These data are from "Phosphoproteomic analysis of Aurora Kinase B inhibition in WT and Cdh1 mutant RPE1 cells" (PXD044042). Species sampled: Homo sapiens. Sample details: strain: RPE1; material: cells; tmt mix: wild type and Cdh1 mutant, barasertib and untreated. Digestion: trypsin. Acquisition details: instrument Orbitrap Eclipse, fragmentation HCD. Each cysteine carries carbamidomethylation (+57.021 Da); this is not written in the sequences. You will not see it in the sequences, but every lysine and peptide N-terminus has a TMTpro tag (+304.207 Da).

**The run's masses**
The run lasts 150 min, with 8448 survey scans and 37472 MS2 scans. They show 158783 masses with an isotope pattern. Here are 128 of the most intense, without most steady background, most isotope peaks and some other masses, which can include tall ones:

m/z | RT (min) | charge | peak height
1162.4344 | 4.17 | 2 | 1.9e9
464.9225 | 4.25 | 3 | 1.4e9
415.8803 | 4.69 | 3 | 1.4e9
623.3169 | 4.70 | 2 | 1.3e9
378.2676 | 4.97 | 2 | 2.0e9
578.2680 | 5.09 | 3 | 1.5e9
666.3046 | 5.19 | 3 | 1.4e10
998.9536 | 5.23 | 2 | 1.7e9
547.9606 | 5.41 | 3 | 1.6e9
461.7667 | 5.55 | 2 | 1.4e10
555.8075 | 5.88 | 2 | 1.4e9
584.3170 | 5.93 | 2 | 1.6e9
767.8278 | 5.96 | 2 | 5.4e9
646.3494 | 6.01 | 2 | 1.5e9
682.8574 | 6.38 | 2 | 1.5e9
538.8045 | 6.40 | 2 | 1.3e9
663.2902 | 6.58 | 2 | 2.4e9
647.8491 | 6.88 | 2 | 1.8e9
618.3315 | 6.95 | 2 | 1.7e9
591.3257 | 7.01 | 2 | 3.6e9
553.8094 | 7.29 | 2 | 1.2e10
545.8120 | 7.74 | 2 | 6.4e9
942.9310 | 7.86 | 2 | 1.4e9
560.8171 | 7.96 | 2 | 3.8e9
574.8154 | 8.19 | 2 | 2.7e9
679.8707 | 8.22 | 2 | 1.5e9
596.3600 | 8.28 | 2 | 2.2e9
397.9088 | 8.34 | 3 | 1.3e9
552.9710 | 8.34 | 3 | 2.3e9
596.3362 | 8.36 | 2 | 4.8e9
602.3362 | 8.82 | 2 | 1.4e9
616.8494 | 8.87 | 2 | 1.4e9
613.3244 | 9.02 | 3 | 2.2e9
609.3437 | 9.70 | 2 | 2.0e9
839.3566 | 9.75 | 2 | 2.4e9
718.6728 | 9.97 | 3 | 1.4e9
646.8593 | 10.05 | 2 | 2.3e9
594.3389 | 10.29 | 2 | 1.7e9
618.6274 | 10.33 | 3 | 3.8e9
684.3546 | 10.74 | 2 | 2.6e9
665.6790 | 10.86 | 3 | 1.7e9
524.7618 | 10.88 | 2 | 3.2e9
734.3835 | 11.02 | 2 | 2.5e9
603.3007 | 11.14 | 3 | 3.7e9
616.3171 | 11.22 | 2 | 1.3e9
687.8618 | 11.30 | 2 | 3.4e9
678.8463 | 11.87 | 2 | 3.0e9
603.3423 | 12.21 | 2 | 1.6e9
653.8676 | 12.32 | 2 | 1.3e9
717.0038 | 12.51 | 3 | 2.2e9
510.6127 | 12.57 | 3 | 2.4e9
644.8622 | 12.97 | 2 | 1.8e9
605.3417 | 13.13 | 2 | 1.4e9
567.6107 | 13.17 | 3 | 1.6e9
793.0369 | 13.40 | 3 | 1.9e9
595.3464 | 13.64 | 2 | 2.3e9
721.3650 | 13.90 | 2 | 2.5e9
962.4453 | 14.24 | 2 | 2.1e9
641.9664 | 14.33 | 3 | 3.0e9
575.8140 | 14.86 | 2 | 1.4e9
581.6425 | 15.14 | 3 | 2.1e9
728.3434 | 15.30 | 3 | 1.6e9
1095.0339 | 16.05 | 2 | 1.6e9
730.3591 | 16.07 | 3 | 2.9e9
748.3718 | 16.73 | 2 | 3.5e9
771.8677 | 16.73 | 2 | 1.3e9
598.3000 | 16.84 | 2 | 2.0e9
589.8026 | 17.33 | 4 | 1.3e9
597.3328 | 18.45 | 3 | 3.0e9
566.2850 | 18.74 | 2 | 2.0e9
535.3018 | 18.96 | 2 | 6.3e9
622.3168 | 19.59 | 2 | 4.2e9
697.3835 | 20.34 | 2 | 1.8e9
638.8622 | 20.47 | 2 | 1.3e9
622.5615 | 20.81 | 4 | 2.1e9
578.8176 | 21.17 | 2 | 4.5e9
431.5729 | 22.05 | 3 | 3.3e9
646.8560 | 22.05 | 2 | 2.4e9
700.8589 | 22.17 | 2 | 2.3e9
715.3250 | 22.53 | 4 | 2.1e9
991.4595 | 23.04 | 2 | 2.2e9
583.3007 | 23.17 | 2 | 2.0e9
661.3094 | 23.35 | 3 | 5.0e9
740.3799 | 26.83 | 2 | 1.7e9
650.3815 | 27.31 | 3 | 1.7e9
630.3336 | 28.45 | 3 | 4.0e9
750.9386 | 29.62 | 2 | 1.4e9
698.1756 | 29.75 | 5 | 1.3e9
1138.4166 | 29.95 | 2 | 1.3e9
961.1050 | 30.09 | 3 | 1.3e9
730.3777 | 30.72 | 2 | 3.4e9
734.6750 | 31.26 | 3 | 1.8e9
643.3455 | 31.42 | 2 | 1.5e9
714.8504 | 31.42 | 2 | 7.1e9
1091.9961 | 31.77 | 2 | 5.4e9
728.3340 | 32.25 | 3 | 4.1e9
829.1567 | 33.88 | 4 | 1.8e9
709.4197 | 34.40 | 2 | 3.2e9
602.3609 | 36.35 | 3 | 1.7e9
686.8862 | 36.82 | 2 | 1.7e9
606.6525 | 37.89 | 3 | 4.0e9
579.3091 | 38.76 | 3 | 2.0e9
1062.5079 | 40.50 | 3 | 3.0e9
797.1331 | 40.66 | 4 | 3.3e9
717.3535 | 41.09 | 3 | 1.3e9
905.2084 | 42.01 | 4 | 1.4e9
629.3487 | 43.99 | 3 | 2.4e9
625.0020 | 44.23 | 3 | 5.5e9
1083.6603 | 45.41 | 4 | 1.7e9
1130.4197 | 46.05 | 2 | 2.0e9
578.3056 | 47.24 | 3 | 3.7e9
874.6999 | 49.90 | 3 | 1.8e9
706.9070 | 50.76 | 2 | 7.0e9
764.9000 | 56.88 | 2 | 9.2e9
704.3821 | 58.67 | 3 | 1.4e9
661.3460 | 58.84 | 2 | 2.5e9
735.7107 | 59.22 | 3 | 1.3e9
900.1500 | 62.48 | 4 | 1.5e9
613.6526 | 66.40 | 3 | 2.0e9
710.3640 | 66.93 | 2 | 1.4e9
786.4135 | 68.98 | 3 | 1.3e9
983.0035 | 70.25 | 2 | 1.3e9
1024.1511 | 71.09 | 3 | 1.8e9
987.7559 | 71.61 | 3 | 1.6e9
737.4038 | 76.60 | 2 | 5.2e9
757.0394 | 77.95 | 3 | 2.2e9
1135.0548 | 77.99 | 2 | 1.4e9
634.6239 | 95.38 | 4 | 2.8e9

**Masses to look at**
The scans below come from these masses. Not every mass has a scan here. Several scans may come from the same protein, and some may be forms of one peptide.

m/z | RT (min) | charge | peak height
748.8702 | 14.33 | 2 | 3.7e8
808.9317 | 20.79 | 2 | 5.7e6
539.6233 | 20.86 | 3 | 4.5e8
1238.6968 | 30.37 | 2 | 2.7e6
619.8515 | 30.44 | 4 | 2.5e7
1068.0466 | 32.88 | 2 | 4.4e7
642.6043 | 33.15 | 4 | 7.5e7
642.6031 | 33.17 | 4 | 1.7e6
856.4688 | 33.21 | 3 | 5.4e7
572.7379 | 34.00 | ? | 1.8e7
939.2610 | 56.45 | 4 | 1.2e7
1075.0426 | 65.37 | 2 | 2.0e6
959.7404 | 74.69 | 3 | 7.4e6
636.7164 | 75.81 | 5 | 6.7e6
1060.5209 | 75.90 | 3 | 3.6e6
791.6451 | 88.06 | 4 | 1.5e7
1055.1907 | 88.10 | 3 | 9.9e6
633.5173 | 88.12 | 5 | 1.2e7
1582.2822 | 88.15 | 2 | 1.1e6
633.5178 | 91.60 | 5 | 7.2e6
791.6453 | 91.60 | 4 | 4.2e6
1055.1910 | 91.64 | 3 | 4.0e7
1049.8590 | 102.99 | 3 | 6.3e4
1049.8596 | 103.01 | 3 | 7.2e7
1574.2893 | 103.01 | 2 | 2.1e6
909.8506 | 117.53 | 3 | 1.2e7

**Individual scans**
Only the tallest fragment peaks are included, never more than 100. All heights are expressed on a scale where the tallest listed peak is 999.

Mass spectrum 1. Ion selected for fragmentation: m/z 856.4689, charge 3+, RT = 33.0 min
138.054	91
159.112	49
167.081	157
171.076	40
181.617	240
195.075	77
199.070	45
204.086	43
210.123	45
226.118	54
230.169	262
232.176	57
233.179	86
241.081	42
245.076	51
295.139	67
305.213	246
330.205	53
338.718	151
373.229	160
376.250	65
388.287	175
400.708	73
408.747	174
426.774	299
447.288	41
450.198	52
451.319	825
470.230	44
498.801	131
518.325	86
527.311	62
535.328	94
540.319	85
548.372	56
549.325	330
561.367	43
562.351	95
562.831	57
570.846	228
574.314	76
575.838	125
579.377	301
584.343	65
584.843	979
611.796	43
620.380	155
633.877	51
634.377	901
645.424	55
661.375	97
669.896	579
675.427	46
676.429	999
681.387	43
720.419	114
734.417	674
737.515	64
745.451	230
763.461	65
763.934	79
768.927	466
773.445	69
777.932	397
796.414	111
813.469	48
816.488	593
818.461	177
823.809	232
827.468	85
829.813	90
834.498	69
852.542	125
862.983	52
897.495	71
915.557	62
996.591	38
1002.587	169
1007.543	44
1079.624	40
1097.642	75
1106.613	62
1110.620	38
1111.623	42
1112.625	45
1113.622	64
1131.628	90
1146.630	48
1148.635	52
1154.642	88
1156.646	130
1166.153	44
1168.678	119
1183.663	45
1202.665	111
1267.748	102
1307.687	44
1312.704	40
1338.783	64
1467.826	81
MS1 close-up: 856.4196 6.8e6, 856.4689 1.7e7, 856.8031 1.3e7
Best match: KN(+0.98)GSTAVAES(+79.97)VASPQK, probability 0.90
Fragment ions: 226.118 int(PQ) | 305.213 tag ion | 330.205 y3-17^2+ | 338.718 y3^2+ | 373.229 y4-18^2+ | 408.747 y5-18^2+ | 426.774 b2^2+ | 451.319 y1 | 498.801 b4^2+ | 540.319 b5-18^2+ | 549.325 b5^2+ | 561.367 y2-18 | 562.351 y2-17 | 575.838 b6-18^2+ | 579.377 y2 | 584.843 b6^2+ | 634.377 b7^2+ | 669.896 b8^2+ | 676.429 y3 | 734.417 b9^2+ | 737.515 b1 | 745.451 y4-18 | 763.461 y4 | 768.927 b10-98^2+ | 816.488 y5-18 | 818.461 b11-98^2+ | 823.809 parent-98^3+ | 834.498 y5 | 852.542 b2 | 897.495 b13-98^2+ | 915.557 y6-18 | 996.591 b4 | 1002.587 y7-98 | 1079.624 b5-18 | 1097.642 b5 | 1131.628 y8-98 | 1168.678 b6 | 1202.665 y9-98 | 1267.748 b7 | 1338.783 b8 | 1467.826 b9

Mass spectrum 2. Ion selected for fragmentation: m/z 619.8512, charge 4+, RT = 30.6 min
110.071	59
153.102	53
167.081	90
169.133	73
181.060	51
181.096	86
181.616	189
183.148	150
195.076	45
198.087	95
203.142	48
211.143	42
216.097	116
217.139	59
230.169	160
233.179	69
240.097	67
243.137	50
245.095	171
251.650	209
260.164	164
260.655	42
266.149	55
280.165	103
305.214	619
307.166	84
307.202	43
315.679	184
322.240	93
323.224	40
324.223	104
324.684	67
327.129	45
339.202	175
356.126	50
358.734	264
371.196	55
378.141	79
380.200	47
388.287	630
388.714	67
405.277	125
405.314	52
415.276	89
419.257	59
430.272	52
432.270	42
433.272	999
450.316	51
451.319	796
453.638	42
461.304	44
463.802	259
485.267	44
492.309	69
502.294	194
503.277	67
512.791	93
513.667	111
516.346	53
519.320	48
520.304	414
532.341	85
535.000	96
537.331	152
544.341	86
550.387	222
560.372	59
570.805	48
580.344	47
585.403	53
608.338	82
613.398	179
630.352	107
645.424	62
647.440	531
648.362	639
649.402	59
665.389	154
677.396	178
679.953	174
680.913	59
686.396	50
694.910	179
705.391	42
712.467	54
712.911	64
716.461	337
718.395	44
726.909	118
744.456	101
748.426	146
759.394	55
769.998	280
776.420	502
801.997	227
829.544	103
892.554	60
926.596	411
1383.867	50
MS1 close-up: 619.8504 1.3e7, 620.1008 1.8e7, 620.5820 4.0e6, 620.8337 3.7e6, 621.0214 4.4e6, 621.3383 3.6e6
Best match: QSQQPM(+15.99)KPIS(+79.97)PVK, probability 0.99
Fragment ions: 183.148 int(PI-28) | 198.087 int(SQ-18) | 211.143 int(PI) | 216.097 int(SQ) | 245.095 int(PM(+15.99)) | 305.214 tag ion | 324.223 y3^2+ | 358.734 y4-98^2+ | 378.141 int(PIS(+79.97)) | 405.277 a1 | 415.276 y5-98^2+ | 433.272 b1 | 451.319 y1 | 463.802 y6-98^2+ | 492.309 a2 | 502.294 b2-18 | 503.277 b2-17 | 512.791 y6^2+ | 520.304 b2 | 550.387 y2 | 580.344 int(M(+15.99)K) | 630.352 b3-18 | 647.440 y3 | 648.362 b3 | 677.396 int(PM(+15.99)K) | 679.953 y7-98^2+ | 716.461 y4-98 | 718.395 b7-17^2+ | 726.909 b7^2+ | 748.426 a4 | 759.394 b4-17 | 776.420 b4 | 801.997 y9-98^2+ | 829.544 y5-98 | 926.596 y6-98

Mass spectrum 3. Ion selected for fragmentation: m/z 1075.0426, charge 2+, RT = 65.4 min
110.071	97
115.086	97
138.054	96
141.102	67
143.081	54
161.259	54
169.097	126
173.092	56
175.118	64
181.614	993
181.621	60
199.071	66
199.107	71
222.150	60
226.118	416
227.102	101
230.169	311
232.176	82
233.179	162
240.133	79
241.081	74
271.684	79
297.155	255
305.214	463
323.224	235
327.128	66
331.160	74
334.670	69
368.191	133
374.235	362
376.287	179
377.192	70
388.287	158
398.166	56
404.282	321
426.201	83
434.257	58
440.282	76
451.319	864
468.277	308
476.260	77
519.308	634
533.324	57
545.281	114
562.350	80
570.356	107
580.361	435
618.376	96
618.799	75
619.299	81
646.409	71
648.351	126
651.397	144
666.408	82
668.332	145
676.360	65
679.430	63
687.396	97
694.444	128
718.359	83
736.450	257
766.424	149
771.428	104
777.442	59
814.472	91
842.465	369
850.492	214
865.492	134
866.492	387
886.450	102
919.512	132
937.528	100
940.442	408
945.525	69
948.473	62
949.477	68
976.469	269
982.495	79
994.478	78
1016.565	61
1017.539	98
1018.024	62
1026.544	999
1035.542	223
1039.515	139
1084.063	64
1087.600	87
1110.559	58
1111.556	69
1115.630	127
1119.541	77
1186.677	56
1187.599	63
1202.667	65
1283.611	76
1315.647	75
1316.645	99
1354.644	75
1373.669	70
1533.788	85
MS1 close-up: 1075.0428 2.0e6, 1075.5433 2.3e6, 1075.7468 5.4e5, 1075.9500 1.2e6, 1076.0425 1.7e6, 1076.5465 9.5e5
Best match: VDVS(+79.97)CEPLEGVEK, probability 0.99
Fragment ions: 305.214 tag ion | 376.287 a1 | 404.282 b1 | 451.319 y1 | 519.308 b2 | 562.350 y2-18 | 580.361 y2 | 618.376 b3 | 679.430 y3 | 687.396 b4-98 | 736.450 y4 | 865.492 y5 | 976.469 b6-98 | 1315.647 b9-98 | 1316.645 b9-98 isotope

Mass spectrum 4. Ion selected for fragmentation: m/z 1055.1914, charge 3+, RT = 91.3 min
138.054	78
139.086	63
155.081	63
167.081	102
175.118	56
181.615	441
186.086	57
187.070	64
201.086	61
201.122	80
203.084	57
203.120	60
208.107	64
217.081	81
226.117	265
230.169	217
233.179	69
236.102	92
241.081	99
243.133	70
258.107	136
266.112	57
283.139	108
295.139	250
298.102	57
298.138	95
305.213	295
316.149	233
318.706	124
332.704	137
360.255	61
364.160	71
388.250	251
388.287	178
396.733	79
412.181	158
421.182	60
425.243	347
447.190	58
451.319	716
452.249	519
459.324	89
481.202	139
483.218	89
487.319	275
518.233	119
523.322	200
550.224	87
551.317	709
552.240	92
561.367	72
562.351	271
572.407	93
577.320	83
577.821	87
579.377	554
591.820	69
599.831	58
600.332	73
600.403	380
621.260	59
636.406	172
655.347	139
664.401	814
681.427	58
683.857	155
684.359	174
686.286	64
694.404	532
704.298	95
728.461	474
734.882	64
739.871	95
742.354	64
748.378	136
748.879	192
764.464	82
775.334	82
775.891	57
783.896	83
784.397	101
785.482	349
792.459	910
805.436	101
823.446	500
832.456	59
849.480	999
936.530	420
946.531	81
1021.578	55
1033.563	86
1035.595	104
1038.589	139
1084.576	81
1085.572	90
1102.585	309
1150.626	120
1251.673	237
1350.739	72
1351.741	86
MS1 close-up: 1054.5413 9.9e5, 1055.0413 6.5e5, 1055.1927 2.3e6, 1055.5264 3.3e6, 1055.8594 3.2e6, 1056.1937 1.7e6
Best match: M(+15.99)VIQGPSS(+79.97)PQGEAMVTDVLEDQK, probability 0.95
Fragment ions: 155.081 int(GP) | 186.086 int(QG) | 187.070 int(GE) | 201.086 int(EA) | 201.122 int(VT) | 203.084 int(AM) | 217.081 int(TD) | 226.117 int(PQ) | 243.133 int(LE) | 258.107 int(GEA) | 283.139 int(QGP) | 298.138 int(VTD-18) | 305.213 tag ion | 316.149 int(VTD) | 412.181 int(PQGE) | 447.190 int(MVTD) | 451.319 y1 | 452.249 b1 | 483.218 int(PQGEA) | 487.319 b2-64 | 523.322 a2 | 551.317 b2 | 561.367 y2-18 | 562.351 y2-17 | 579.377 y2 | 600.403 b3-64 | 636.406 a3 | 664.401 b3 | 694.404 y3 | 728.461 b4-64 | 764.464 a4 | 785.482 b5-64 | 792.459 b4 | 805.436 y4-18 | 823.446 y4 | 832.456 b5-17 | 849.480 b5 | 936.530 y5 | 946.531 b6 | 1033.563 b7 | 1035.595 y6 | 1102.585 b8-98 | 1150.626 y7 | 1251.673 y8 | 1350.739 y9 | 1351.741 y9 isotope

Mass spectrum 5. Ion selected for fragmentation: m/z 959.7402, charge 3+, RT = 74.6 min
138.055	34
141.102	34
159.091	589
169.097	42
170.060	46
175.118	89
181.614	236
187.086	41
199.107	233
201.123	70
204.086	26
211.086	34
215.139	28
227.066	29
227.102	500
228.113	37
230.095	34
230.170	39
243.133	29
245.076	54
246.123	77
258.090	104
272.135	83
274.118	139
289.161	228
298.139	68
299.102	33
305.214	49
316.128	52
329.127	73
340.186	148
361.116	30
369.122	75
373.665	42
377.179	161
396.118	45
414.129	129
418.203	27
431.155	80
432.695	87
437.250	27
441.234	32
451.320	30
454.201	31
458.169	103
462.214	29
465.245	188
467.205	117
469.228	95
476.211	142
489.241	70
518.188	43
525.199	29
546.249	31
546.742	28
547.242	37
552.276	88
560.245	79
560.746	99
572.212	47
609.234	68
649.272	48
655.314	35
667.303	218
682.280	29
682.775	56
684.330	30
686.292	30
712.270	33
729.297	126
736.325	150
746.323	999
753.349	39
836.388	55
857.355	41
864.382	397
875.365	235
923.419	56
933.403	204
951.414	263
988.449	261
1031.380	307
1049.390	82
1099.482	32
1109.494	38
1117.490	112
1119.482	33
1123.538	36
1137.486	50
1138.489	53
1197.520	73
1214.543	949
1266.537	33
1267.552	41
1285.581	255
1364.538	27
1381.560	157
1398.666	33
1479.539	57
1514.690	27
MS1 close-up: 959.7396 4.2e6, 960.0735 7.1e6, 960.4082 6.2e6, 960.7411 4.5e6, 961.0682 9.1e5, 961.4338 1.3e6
Best match: CSDS(+79.97)QSWEDIAPEIEPCAENR, probability 0.99
Fragment ions: 141.102 int(AP-28) | 159.091 immonium W | 169.097 int(AP) | 175.118 y1 | 199.107 int(PE-28) | 215.139 int(EI-28) | 227.066 int(ED-18) | 227.102 int(PE) | 230.095 int(PC-28) | 243.133 int(EI) | 245.076 int(ED) | 246.123 int(SW-28) | 258.090 int(PC) | 272.135 y2-17 | 274.118 int(SW) | 289.161 y2 | 298.139 int(APE) | 305.214 tag ion | 316.128 int(WE) | 329.127 int(PCA) | 340.186 int(PEI) | 361.116 int(CAE) | 373.665 y6^2+ | 418.203 y3 | 431.155 int(WED) | 437.250 a1 | 458.169 int(EPCA) | 465.245 b1 | 469.228 int(PEIE) | 489.241 y4 | 518.188 int(SWED) | 552.276 b2 | 572.212 int(PCAEN) | 649.272 y5 | 667.303 b3 | 729.297 y6-17 | 736.325 b4-98 | 746.323 y6 | 857.355 y7-18 | 864.382 b5-98 | 875.365 y7 | 951.414 b6-98 | 988.449 y8 | 1031.380 b6-18 | 1049.390 b6 | 1099.482 y9-18 | 1117.490 y9 | 1137.486 b7-98 | 1138.489 b7-98 isotope | 1197.520 y10-17 | 1214.543 y10 | 1266.537 b8-98 | 1285.581 y11 | 1381.560 b9-98 | 1398.666 y12 | 1479.539 b9

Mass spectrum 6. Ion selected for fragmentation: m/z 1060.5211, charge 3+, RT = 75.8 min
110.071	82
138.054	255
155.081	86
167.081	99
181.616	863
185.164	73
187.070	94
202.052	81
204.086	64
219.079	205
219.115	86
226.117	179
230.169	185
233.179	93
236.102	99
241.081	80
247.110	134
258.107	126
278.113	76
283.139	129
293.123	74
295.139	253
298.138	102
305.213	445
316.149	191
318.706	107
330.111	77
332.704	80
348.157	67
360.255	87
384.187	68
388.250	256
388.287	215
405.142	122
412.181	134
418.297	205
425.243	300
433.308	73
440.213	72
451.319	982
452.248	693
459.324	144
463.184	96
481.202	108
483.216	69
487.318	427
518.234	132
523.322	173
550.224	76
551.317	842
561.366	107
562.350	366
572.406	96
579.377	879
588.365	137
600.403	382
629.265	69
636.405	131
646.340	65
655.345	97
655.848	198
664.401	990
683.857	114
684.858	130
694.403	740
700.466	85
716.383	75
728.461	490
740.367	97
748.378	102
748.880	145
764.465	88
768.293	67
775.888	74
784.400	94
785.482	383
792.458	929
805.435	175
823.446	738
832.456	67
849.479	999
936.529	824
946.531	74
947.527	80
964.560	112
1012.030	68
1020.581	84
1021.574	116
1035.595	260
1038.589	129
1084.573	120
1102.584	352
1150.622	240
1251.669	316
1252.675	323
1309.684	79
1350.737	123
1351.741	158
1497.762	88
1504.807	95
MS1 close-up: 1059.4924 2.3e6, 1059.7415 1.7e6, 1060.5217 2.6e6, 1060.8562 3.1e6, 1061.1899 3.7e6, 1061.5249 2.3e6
Compared with scan 4, the neutral mass is about 15.99 Da heavier. The peaks in common include scan 4's y2, y3, y4, y5, y6, y7, y8 and y9.
Best match: M(+15.99)VIQGPSS(+79.97)PQGEAM(+15.99)VTDVLEDQK, probability 0.65; alternatively M(+15.99)VIQGPS(+79.97)SPQGEAM(+15.99)VTDVLEDQK, probability 0.30
The peaks do not settle the modification site.
Fragment ions, assuming the first: 155.081 int(GP) | 187.070 int(GE) | 219.079 int(AM(+15.99)) | 219.115 int(M(+15.99)V-28) | 226.117 int(PQ) | 247.110 int(M(+15.99)V) | 258.107 int(GEA) | 283.139 int(QGP) | 298.138 int(VTD-18) | 305.213 tag ion | 316.149 int(VTD) | 348.157 int(M(+15.99)VT) | 405.142 int(GEAM(+15.99)) | 412.181 int(PQGE) | 433.308 y1-18 | 451.319 y1 | 452.248 b1 | 463.184 int(M(+15.99)VTD) | 483.216 int(PQGEA) | 487.318 b2-64 | 523.322 a2 | 551.317 b2 | 561.366 y2-18 | 562.350 y2-17 | 579.377 y2 | 600.403 b3-64 | 636.405 a3 | 664.401 b3 | 694.403 y3 | 728.461 b4-64 | 764.465 a4 | 785.482 b5-64 | 792.458 b4 | 805.435 y4-18 | 823.446 y4 | 832.456 b5-17 | 849.479 b5 | 936.529 y5 | 946.531 b6 | 947.527 b6 isotope | 1035.595 y6 | 1102.584 b8-98 | 1150.622 y7 | 1251.669 y8 | 1252.675 y8 isotope | 1350.737 y9 | 1351.741 y9 isotope | 1497.762 y10 | 1504.807 y11-64

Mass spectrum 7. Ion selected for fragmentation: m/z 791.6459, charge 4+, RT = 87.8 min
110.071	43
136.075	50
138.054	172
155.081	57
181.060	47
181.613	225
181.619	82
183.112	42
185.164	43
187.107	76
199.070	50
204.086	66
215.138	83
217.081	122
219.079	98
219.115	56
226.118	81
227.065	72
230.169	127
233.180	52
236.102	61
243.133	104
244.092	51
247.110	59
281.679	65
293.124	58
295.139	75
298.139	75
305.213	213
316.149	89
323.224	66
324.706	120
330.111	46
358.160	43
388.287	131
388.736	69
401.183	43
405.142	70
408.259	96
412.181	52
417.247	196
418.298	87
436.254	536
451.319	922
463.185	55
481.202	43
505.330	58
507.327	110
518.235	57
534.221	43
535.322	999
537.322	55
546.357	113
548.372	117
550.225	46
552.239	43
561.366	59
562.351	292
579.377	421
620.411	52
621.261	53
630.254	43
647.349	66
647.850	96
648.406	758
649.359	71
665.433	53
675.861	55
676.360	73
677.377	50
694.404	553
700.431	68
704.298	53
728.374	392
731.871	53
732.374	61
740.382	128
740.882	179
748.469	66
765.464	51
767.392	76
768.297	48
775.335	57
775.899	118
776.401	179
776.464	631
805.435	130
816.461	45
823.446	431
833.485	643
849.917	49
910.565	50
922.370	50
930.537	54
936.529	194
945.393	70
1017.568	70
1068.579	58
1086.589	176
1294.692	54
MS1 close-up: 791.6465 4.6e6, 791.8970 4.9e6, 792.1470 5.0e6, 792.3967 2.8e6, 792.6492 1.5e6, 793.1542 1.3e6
The same neutral mass as scan 4, in a different charge state, but 4 min earlier. A modification may sit on another residue here, which would move the fragments between the two sites. The peaks in common include scan 4's y1, y2, y3, y4 and y5.
Best match: MVIQGPSS(+79.97)PQGEAM(+15.99)VTDVLEDQK, probability 0.80; alternatively MVIQGPSSPQGEAM(+15.99)VT(+79.97)DVLEDQK, probability 0.15
The peaks do not settle the modification site.
Fragment ions, assuming the first: 155.081 int(GP) | 199.070 int(TD-18) | 215.138 int(LE-28) | 217.081 int(TD) | 219.079 int(AM(+15.99)) | 219.115 int(M(+15.99)V-28) | 226.118 int(PQ) | 243.133 int(LE) | 244.092 int(DQ) | 247.110 int(M(+15.99)V) | 281.679 y2-17^2+ | 298.139 int(VTD-18) | 305.213 tag ion | 316.149 int(VTD) | 358.160 int(LED) | 405.142 int(GEAM(+15.99)) | 408.259 a1 | 412.181 int(PQGE) | 436.254 b1 | 451.319 y1 | 463.185 int(M(+15.99)VTD) | 507.327 a2 | 535.322 b2 | 561.366 y2-18 | 562.351 y2-17 | 579.377 y2 | 620.411 a3 | 630.254 int(PQGEAM(+15.99)) | 648.406 b3 | 677.377 y3-17 | 694.404 y3 | 740.382 y10-18^2+ | 740.882 y10-17^2+ | 748.469 a4 | 775.899 y11-18^2+ | 776.401 y11-17^2+ | 776.464 b4 | 805.435 y4-18 | 816.461 b5-17 | 823.446 y4 | 833.485 b5 | 930.537 b6 | 936.529 y5 | 1017.568 b7 | 1086.589 b8-98

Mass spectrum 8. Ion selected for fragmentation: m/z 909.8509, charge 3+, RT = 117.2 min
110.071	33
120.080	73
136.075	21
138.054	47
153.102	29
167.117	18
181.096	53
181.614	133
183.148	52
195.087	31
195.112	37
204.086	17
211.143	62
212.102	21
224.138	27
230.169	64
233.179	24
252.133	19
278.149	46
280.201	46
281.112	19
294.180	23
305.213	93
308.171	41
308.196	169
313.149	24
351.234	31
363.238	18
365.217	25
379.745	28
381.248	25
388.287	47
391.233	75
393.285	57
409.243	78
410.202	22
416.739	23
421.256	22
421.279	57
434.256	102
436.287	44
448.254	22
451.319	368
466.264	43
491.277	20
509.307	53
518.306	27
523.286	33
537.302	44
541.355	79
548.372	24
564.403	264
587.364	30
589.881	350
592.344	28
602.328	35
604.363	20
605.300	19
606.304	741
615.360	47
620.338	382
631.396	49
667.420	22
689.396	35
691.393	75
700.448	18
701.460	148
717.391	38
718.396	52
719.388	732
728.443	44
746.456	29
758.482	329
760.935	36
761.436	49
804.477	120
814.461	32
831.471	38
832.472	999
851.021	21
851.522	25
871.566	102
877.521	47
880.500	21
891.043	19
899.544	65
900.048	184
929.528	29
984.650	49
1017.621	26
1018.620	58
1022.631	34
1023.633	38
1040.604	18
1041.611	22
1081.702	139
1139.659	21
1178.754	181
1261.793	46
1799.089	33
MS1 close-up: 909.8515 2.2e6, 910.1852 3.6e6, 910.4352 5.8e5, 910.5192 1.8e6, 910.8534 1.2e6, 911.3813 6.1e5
Best match: EGDIIPPLTGAT(+79.97)PPLIGHLK, probability 0.98
Fragment ions: 110.071 immonium H | 167.117 int(PP-28) | 183.148 int(IP-28) | 195.087 int(GH) | 195.112 int(PP) | 211.143 int(IP) | 305.213 tag ion | 308.171 int(IGH) | 308.196 int(IPP) | 351.234 y3^2+ | 379.745 y4^2+ | 381.248 int(PLIG) | 409.243 int(PPLT) | 421.256 int(LIGH) | 421.279 int(IIPP) | 434.256 b1 | 436.287 y5^2+ | 451.319 y1 | 466.264 int(PPLTG) | 491.277 b2 | 518.306 int(PLIGH) | 537.302 int(PPLTGA) | 541.355 y7^2+ | 564.403 y2 | 589.881 y8^2+ | 606.304 b3 | 615.360 int(PPLIGH) | 631.396 y9-98^2+ | 691.393 a4 | 701.460 y3 | 719.388 b4 | 758.482 y4 | 804.477 a5 | 814.461 b5-18 | 832.472 b5 | 851.021 y14-98^2+ | 851.522 y14-98^2+ isotope | 871.566 y5 | 899.544 y15-98^2+ | 929.528 b6 | 984.650 y6 | 1081.702 y7 | 1139.659 b8 | 1178.754 y8 | 1261.793 y9-98

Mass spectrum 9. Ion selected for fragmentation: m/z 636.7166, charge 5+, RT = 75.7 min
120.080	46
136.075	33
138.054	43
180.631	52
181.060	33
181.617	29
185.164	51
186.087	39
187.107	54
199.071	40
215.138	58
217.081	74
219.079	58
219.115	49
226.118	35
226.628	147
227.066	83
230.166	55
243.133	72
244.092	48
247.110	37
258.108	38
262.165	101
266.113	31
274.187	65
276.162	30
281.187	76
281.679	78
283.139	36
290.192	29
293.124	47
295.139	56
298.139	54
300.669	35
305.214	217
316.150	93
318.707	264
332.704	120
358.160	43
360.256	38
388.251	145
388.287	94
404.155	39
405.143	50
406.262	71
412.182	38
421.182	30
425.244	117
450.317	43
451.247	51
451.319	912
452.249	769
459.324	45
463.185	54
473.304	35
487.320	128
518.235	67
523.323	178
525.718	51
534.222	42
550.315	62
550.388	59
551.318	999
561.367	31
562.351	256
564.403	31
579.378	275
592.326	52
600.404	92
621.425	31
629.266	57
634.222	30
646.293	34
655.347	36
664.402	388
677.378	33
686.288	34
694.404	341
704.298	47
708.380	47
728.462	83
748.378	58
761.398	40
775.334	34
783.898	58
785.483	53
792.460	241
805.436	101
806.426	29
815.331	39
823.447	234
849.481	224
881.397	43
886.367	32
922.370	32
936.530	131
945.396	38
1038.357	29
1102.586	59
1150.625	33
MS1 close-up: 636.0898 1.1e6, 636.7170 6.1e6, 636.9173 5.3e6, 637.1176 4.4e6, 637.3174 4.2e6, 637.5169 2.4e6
Compared with scan 4, this peptide measures about 15.99 Da heavier. The peaks in common include scan 4's b4, b5, y1, y2, y3, y4, y5 and y7.
Best match: M(+15.99)VIQGPSS(+79.97)PQGEAM(+15.99)VTDVLEDQK, probability 0.70; alternatively M(+15.99)VIQGPS(+79.97)SPQGEAM(+15.99)VTDVLEDQK, probability 0.25
The peaks do not settle the modification site.
Fragment ions, assuming the first: 186.087 int(QG) | 199.071 int(TD-18) | 215.138 int(LE-28) | 217.081 int(TD) | 219.079 int(AM(+15.99)) | 219.115 int(M(+15.99)V-28) | 226.118 int(PQ) | 243.133 int(LE) | 244.092 int(DQ) | 247.110 int(M(+15.99)V) | 258.108 int(GEA) | 281.679 y2-17^2+ | 283.139 int(QGP) | 290.192 y2^2+ | 298.139 int(VTD-18) | 305.214 tag ion | 316.150 int(VTD) | 358.160 int(LED) | 405.143 int(GEAM(+15.99)) | 412.182 int(PQGE) | 451.319 y1 | 452.249 b1 | 463.185 int(M(+15.99)VTD) | 487.320 b2-64 | 523.323 a2 | 551.318 b2 | 561.367 y2-18 | 562.351 y2-17 | 579.378 y2 | 600.404 b3-64 | 634.222 int(PSS(+79.97)PQG) | 664.402 b3 | 677.378 y3-17 | 694.404 y3 | 728.462 b4-64 | 785.483 b5-64 | 792.460 b4 | 805.436 y4-18 | 806.426 y4-17 | 823.447 y4 | 849.481 b5 | 936.530 y5 | 1102.586 b8-98 | 1150.625 y7

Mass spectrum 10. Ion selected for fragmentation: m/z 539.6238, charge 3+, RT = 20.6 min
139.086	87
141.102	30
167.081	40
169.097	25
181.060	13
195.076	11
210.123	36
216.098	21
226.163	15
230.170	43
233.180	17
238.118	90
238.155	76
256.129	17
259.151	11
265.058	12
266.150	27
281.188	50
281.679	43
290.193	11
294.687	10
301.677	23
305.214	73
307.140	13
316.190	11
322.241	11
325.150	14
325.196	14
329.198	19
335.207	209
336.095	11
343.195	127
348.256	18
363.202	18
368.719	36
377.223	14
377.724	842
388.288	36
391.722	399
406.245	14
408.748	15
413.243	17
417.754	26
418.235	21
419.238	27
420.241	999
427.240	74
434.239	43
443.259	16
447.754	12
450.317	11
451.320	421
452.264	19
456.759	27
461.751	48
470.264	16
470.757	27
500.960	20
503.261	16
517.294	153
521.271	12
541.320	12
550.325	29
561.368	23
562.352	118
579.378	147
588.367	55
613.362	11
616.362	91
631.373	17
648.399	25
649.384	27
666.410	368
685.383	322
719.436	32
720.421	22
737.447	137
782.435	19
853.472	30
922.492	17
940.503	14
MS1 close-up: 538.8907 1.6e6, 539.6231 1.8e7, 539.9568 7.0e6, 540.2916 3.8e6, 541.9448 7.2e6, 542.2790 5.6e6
Best match: DPVS(+79.97)PASQK, probability 0.99
Fragment ions: 141.102 int(PA-28) | 169.097 int(PA) | 216.098 int(SQ) | 226.163 y1^2+ | 238.118 int(PAS-18) | 256.129 int(PAS) | 265.058 int(S(+79.97)P) | 281.679 y2-17^2+ | 290.193 y2^2+ | 305.214 tag ion | 325.196 y3-17^2+ | 336.095 int(S(+79.97)PA) | 408.748 y5-18^2+ | 417.754 y5^2+ | 420.241 b1 | 451.320 y1 | 452.264 y6-98^2+ | 517.294 b2 | 550.325 y8-98^2+ | 561.368 y2-18 | 562.352 y2-17 | 579.378 y2 | 588.367 a3 | 616.362 b3 | 648.399 y3-18 | 649.384 y3-17 | 666.410 y3 | 685.383 b4-98 | 719.436 y4-18 | 720.421 y4-17 | 737.447 y4 | 782.435 b5-98 | 853.472 b6-98 | 940.503 b7-98

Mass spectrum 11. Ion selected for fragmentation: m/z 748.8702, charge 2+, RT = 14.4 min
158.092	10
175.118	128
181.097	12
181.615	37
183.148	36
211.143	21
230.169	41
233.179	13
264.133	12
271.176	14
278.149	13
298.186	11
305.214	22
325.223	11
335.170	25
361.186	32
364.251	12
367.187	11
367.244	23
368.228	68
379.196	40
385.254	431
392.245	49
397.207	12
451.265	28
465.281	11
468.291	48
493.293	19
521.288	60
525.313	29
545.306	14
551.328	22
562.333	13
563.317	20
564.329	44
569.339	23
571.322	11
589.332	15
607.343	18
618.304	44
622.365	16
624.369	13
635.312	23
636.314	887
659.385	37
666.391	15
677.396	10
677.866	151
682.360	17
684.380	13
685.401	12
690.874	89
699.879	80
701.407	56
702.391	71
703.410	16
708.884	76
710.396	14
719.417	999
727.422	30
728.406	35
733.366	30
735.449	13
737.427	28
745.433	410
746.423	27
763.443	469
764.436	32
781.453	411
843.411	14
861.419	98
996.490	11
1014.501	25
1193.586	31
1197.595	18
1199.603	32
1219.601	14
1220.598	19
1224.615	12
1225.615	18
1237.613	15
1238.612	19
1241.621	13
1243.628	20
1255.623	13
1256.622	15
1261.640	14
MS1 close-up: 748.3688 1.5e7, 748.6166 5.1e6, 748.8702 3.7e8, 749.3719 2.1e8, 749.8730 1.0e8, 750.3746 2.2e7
Best match: SEDPPTT(+79.97)PIR, probability 0.95
Fragment ions: 158.092 y1-17 | 175.118 y1 | 183.148 int(PI-28) | 211.143 int(PI) | 271.176 y2-17 | 305.214 tag ion | 364.251 a1 | 367.244 y3-18 | 368.228 y3-17 | 385.254 y3 | 392.245 b1 | 468.291 y4-98 | 493.293 a2 | 521.288 b2 | 569.339 y5-98 | 618.304 b3-18 | 636.314 b3 | 666.391 y6-98 | 699.879 parent-98^2+ | 733.366 b4 | 763.443 y7-98 | 843.411 y7-18 | 861.419 y7 | 1014.501 b7-98

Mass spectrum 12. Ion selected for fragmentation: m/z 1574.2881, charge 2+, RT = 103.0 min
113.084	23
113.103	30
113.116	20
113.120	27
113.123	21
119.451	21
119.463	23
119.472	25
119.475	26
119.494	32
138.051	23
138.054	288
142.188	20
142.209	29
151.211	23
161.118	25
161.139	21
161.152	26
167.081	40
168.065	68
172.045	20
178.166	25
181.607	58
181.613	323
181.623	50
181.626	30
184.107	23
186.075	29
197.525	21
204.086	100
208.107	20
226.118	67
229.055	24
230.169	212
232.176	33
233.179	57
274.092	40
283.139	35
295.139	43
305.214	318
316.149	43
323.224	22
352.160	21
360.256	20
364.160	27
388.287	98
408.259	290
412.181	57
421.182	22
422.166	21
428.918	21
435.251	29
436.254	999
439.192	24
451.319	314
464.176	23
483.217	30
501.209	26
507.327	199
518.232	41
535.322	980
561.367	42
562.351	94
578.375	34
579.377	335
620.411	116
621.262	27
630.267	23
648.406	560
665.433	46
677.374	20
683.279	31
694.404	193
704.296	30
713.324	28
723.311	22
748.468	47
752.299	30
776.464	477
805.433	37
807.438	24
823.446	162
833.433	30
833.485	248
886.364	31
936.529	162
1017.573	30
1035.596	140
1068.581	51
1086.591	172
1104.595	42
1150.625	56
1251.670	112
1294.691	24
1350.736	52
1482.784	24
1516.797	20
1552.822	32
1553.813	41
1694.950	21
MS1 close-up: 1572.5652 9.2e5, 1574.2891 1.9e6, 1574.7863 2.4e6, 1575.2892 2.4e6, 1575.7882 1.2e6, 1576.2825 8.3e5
Against scan 4, the neutral mass is about 15.99 Da lighter. The peaks in common include that scan's y2, y3, y4, y5, y6, y7, y8 and y9. Moved by the same mass: that scan's b1 to 436.254, b2 to 535.322, b3 to 648.406, b4 to 776.464, b5 to 833.485.
Best match: MVIQGPSS(+79.97)PQGEAMVTDVLEDQK, probability 0.95
Fragment ions: 226.118 int(PQ) | 283.139 int(QGP) | 305.214 tag ion | 316.149 int(VTD) | 408.259 a1 | 412.181 int(PQGE) | 436.254 b1 | 451.319 y1 | 483.217 int(PQGEA) | 507.327 a2 | 535.322 b2 | 561.367 y2-18 | 562.351 y2-17 | 579.377 y2 | 620.411 a3 | 648.406 b3 | 677.374 y3-17 | 694.404 y3 | 748.468 a4 | 776.464 b4 | 805.433 y4-18 | 823.446 y4 | 833.485 b5 | 936.529 y5 | 1017.573 b7 | 1035.596 y6 | 1086.591 b8-98 | 1150.625 y7 | 1251.670 y8 | 1350.736 y9 | 1552.822 y11 | 1553.813 y11 isotope

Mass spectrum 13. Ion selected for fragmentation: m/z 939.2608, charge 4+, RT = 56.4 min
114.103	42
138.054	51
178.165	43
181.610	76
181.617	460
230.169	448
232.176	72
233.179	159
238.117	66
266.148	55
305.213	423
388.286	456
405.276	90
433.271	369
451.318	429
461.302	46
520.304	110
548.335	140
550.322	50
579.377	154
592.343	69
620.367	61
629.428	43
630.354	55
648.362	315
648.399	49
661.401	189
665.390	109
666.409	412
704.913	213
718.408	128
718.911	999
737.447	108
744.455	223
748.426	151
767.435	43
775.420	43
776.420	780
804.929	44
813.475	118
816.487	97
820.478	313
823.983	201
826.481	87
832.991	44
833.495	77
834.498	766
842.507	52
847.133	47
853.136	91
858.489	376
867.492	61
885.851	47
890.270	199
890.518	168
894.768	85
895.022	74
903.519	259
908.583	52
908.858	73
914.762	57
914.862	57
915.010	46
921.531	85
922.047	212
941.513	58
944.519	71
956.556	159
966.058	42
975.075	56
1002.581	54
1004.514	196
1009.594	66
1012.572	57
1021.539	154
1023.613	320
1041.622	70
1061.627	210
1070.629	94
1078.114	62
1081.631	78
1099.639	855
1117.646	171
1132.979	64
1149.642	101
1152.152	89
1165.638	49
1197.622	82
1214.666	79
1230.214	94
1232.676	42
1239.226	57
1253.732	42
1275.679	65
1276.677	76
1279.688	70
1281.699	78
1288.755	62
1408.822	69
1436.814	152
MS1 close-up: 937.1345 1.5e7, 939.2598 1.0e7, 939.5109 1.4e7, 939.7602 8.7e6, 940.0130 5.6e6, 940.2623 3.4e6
Against scan 10, the neutral mass is about 2137.16 Da heavier. Shared peaks include scan 10's y1, y2, y3 and y4.
Best match: QSQQPMKPIS(+79.97)PVKDPVS(+79.97)PASQK, probability 0.99
Fragment ions: 305.213 tag ion | 405.276 a1 | 433.271 b1 | 451.318 y1 | 520.304 b2 | 548.335 int(KD) | 550.322 y8-98^2+ | 579.377 y2 | 620.367 a3 | 629.428 int(PVK) | 630.354 b3-18 | 648.362 b3 | 648.399 y3-18 | 661.401 int(PMK) | 666.409 y3 | 718.911 b7^2+ | 737.447 y4 | 744.455 int(PVKD) | 748.426 a4 | 767.435 b8^2+ | 776.420 b4 | 816.487 y5-18 | 823.983 b9^2+ | 834.498 y5 | 853.136 b14^3+ | 858.489 b10-98^2+ | 903.519 y6-98 | 914.762 parent-98^4+ | 915.010 parent-98^4+ isotope | 922.047 y12-98^2+ | 956.556 b12-98^2+ | 1002.581 y7-98 | 1004.514 b6 | 1099.639 y8-98 | 1197.622 y8 | 1214.666 y9-98 | 1230.214 b14-98^2+ | 1408.822 a7 | 1436.814 b7

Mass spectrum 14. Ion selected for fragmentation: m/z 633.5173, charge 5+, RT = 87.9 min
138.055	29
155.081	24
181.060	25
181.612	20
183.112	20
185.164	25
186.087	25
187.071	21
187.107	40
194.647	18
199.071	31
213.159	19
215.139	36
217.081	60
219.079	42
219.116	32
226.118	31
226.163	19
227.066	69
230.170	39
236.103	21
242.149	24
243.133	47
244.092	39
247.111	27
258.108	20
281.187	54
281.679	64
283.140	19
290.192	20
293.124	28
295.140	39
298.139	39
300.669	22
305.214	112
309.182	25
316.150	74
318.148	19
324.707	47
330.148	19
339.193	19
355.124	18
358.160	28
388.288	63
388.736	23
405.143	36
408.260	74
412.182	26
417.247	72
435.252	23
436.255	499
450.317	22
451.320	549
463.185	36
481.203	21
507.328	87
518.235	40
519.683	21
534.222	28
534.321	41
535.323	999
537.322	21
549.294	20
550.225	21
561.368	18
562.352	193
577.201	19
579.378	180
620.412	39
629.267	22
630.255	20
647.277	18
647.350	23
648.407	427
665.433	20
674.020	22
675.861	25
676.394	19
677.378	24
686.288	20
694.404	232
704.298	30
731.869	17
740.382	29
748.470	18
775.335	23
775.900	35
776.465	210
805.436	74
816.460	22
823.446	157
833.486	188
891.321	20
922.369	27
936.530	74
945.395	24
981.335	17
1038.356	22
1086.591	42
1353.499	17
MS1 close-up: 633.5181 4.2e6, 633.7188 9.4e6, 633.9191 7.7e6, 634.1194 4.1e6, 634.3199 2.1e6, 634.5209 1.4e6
Same neutral mass as scan 4, at another charge, but 3 min earlier. A modification may sit on another residue here, which would move the fragments between the two sites. The peaks in common include that scan's y1, y2, y3, y4 and y5.
Best match: MVIQGPSS(+79.97)PQGEAM(+15.99)VTDVLEDQK, probability 0.60; alternatively MVIQGPS(+79.97)SPQGEAM(+15.99)VTDVLEDQK, probability 0.20; alternatively MVIQGPSSPQGEAM(+15.99)VT(+79.97)DVLEDQK, probability 0.15
The peaks do not settle the modification site.
Fragment ions, assuming the first: 155.081 int(GP) | 185.164 int(VI-28) | 186.087 int(QG) | 187.071 int(GE) | 199.071 int(TD-18) | 213.159 int(VI) | 215.139 int(LE-28) | 217.081 int(TD) | 219.079 int(AM(+15.99)) | 219.116 int(M(+15.99)V-28) | 226.118 int(PQ) | 226.163 y1^2+ | 242.149 int(IQ) | 243.133 int(LE) | 244.092 int(DQ) | 247.111 int(M(+15.99)V) | 258.108 int(GEA) | 281.679 y2-17^2+ | 283.140 int(QGP) | 290.192 y2^2+ | 298.139 int(VTD-18) | 305.214 tag ion | 316.150 int(VTD) | 318.148 int(AM(+15.99)V) | 339.193 y3-17^2+ | 358.160 int(LED) | 405.143 int(GEAM(+15.99)) | 408.260 a1 | 412.182 int(PQGE) | 436.255 b1 | 451.320 y1 | 463.185 int(M(+15.99)VTD) | 507.328 a2 | 535.323 b2 | 561.368 y2-18 | 562.352 y2-17 | 577.201 int(PSS(+79.97)PQ) | 579.378 y2 | 620.412 a3 | 630.255 int(PQGEAM(+15.99)) | 648.407 b3 | 676.394 y3-18 | 677.378 y3-17 | 694.404 y3 | 740.382 y10-18^2+ | 748.470 a4 | 775.900 y11-18^2+ | 776.465 b4 | 805.436 y4-18 | 816.460 b5-17 | 823.446 y4 | 833.486 b5 | 936.530 y5 | 1086.591 b8-98

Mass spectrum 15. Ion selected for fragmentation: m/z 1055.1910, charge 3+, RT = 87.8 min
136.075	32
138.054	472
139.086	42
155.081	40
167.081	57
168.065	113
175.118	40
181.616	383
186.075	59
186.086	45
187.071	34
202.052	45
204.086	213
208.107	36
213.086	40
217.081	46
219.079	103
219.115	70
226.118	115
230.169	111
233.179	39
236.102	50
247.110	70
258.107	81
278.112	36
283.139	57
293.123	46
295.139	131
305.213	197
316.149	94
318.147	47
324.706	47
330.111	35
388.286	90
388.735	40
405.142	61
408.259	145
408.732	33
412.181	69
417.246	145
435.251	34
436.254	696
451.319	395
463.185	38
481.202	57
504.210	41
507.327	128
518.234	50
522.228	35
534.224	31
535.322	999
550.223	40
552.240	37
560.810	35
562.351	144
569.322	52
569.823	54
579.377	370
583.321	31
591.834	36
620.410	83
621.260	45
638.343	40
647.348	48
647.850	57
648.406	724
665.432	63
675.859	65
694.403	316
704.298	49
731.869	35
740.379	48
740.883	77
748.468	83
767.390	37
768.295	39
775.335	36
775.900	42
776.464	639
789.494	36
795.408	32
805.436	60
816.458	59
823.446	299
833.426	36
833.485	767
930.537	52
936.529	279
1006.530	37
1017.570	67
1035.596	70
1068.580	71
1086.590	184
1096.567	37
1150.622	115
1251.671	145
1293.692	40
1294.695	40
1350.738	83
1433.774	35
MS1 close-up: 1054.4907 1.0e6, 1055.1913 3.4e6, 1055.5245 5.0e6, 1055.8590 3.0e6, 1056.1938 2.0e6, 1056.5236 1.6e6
Same precursor as scan 4, but 3 min earlier. A modification may sit on another residue here, which would move the fragments between the two sites. Recurring here: scan 4's y2, y3, y4, y5, y6, y7, y8 and y9.
Best match: MVIQGPSS(+79.97)PQGEAM(+15.99)VTDVLEDQK, probability 0.98
Fragment ions: 155.081 int(GP) | 186.086 int(QG) | 187.071 int(GE) | 217.081 int(TD) | 219.079 int(AM(+15.99)) | 219.115 int(M(+15.99)V-28) | 226.118 int(PQ) | 247.110 int(M(+15.99)V) | 258.107 int(GEA) | 283.139 int(QGP) | 305.213 tag ion | 316.149 int(VTD) | 318.147 int(AM(+15.99)V) | 405.142 int(GEAM(+15.99)) | 408.259 a1 | 412.181 int(PQGE) | 436.254 b1 | 451.319 y1 | 463.185 int(M(+15.99)VTD) | 507.327 a2 | 535.322 b2 | 562.351 y2-17 | 579.377 y2 | 620.410 a3 | 648.406 b3 | 694.403 y3 | 740.379 y10-18^2+ | 740.883 y10-17^2+ | 748.468 a4 | 775.900 y11-18^2+ | 776.464 b4 | 805.436 y4-18 | 816.458 b5-17 | 823.446 y4 | 833.485 b5 | 930.537 b6 | 936.529 y5 | 1017.570 b7 | 1035.596 y6 | 1086.590 b8-98 | 1150.622 y7 | 1251.671 y8 | 1350.738 y9 | 1433.774 y10-64

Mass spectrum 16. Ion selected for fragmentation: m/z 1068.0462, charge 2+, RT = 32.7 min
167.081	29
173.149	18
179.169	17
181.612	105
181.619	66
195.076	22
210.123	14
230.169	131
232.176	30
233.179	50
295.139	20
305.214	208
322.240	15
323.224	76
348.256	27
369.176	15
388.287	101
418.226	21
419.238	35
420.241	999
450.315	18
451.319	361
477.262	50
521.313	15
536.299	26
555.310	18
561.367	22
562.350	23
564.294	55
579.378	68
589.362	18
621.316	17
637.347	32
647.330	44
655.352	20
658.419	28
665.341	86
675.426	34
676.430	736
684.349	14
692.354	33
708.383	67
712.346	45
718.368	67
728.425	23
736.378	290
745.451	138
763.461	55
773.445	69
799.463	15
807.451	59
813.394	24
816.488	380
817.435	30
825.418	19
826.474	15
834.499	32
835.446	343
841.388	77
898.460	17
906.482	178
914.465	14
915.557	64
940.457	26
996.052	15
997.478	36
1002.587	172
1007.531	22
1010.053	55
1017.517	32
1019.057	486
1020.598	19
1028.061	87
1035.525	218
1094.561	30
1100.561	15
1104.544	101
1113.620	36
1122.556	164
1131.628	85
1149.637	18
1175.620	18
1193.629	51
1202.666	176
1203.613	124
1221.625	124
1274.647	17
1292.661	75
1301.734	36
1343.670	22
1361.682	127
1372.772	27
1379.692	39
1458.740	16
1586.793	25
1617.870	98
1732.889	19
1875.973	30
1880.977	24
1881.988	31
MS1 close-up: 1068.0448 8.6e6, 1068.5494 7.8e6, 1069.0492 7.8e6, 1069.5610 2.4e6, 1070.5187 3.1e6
Relative to scan 1, the neutral mass is about 432.31 Da lighter. Recurring here: scan 1's y1, y2, y3, y4 and y5. Shifted by that mass: scan 1's b2 to 420.241 (b1 here).
Best match: N(+0.98)GS(+79.97)TAVAESVASPQK, probability 0.90
Fragment ions: 305.214 tag ion | 420.241 b1 | 451.319 y1 | 477.262 b2 | 561.367 y2-18 | 562.350 y2-17 | 579.378 y2 | 647.330 b4-98 | 658.419 y3-18 | 676.430 y3 | 718.368 b5-98 | 745.451 y4-18 | 763.461 y4 | 816.488 y5-18 | 817.435 b6-98 | 834.499 y5 | 915.557 y6-18 | 1002.587 y7-18 | 1017.517 b8-98 | 1019.057 parent-98^2+ | 1020.598 y7 | 1104.544 b9-98 | 1131.628 y8-18 | 1149.637 y8 | 1202.666 y9-18 | 1203.613 b10-98 | 1274.647 b11-98 | 1301.734 y10-18 | 1361.682 b12-98 | 1372.772 y11-18 | 1458.740 b13-98 | 1586.793 b14-98 | 1617.870 y14-98

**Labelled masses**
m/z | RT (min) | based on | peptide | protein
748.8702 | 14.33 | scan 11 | SEDPPTT(+79.97)PIR | TP53BP1
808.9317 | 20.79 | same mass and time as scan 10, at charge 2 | DPVS(+79.97)PASQK | TP53BP1
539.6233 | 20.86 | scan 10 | DPVS(+79.97)PASQK | TP53BP1
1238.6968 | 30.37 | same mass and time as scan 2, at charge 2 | QSQQPM(+15.99)KPIS(+79.97)PVK | TP53BP1
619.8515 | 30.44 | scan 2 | QSQQPM(+15.99)KPIS(+79.97)PVK | TP53BP1
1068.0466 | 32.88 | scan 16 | N(+0.98)GS(+79.97)TAVAESVASPQK | TP53BP1
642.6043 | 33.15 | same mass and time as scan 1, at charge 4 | KN(+0.98)GSTAVAES(+79.97)VASPQK | TP53BP1
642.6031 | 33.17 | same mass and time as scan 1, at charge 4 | KN(+0.98)GSTAVAES(+79.97)VASPQK | TP53BP1
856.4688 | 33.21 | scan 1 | KN(+0.98)GSTAVAES(+79.97)VASPQK | TP53BP1
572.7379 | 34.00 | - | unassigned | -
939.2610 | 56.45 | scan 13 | QSQQPMKPIS(+79.97)PVKDPVS(+79.97)PASQK | TP53BP1
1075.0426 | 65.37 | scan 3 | VDVS(+79.97)CEPLEGVEK | TP53BP1
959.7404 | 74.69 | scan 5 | CSDS(+79.97)QSWEDIAPEIEPCAENR | TP53BP1
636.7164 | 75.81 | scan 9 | M(+15.99)VIQGPSS(+79.97)PQGEAM(+15.99)VTDVLEDQK (site uncertain) | TP53BP1
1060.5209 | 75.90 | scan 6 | M(+15.99)VIQGPSS(+79.97)PQGEAM(+15.99)VTDVLEDQK (site uncertain) | TP53BP1
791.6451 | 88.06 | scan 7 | MVIQGPSS(+79.97)PQGEAM(+15.99)VTDVLEDQK (site uncertain) | TP53BP1
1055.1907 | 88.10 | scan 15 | MVIQGPSS(+79.97)PQGEAM(+15.99)VTDVLEDQK | TP53BP1
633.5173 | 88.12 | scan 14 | MVIQGPSS(+79.97)PQGEAM(+15.99)VTDVLEDQK (site uncertain) | TP53BP1
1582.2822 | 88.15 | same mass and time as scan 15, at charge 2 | MVIQGPSS(+79.97)PQGEAM(+15.99)VTDVLEDQK | TP53BP1
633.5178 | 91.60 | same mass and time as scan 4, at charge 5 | M(+15.99)VIQGPSS(+79.97)PQGEAMVTDVLEDQK | TP53BP1
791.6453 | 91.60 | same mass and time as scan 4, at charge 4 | M(+15.99)VIQGPSS(+79.97)PQGEAMVTDVLEDQK | TP53BP1
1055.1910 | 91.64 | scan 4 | M(+15.99)VIQGPSS(+79.97)PQGEAMVTDVLEDQK | TP53BP1
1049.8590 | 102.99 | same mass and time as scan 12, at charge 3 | MVIQGPSS(+79.97)PQGEAMVTDVLEDQK | TP53BP1
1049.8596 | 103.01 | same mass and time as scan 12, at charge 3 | MVIQGPSS(+79.97)PQGEAMVTDVLEDQK | TP53BP1
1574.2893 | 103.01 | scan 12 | MVIQGPSS(+79.97)PQGEAMVTDVLEDQK | TP53BP1
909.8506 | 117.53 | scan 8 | EGDIIPPLTGAT(+79.97)PPLIGHLK | TP53BP1

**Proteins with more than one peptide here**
- Scans 1, 2, 3, 4, 5, 6, 7, 8, 9, 10, 11, 12, 13, 14, 15 and 16: 10 peptides of TP53-binding protein 1 (TP53BP1, Q12888). These scans cover residues 768-801, 911-930, 1016-1031, 1050-1059 and 1085-1129 of its 1972 residues.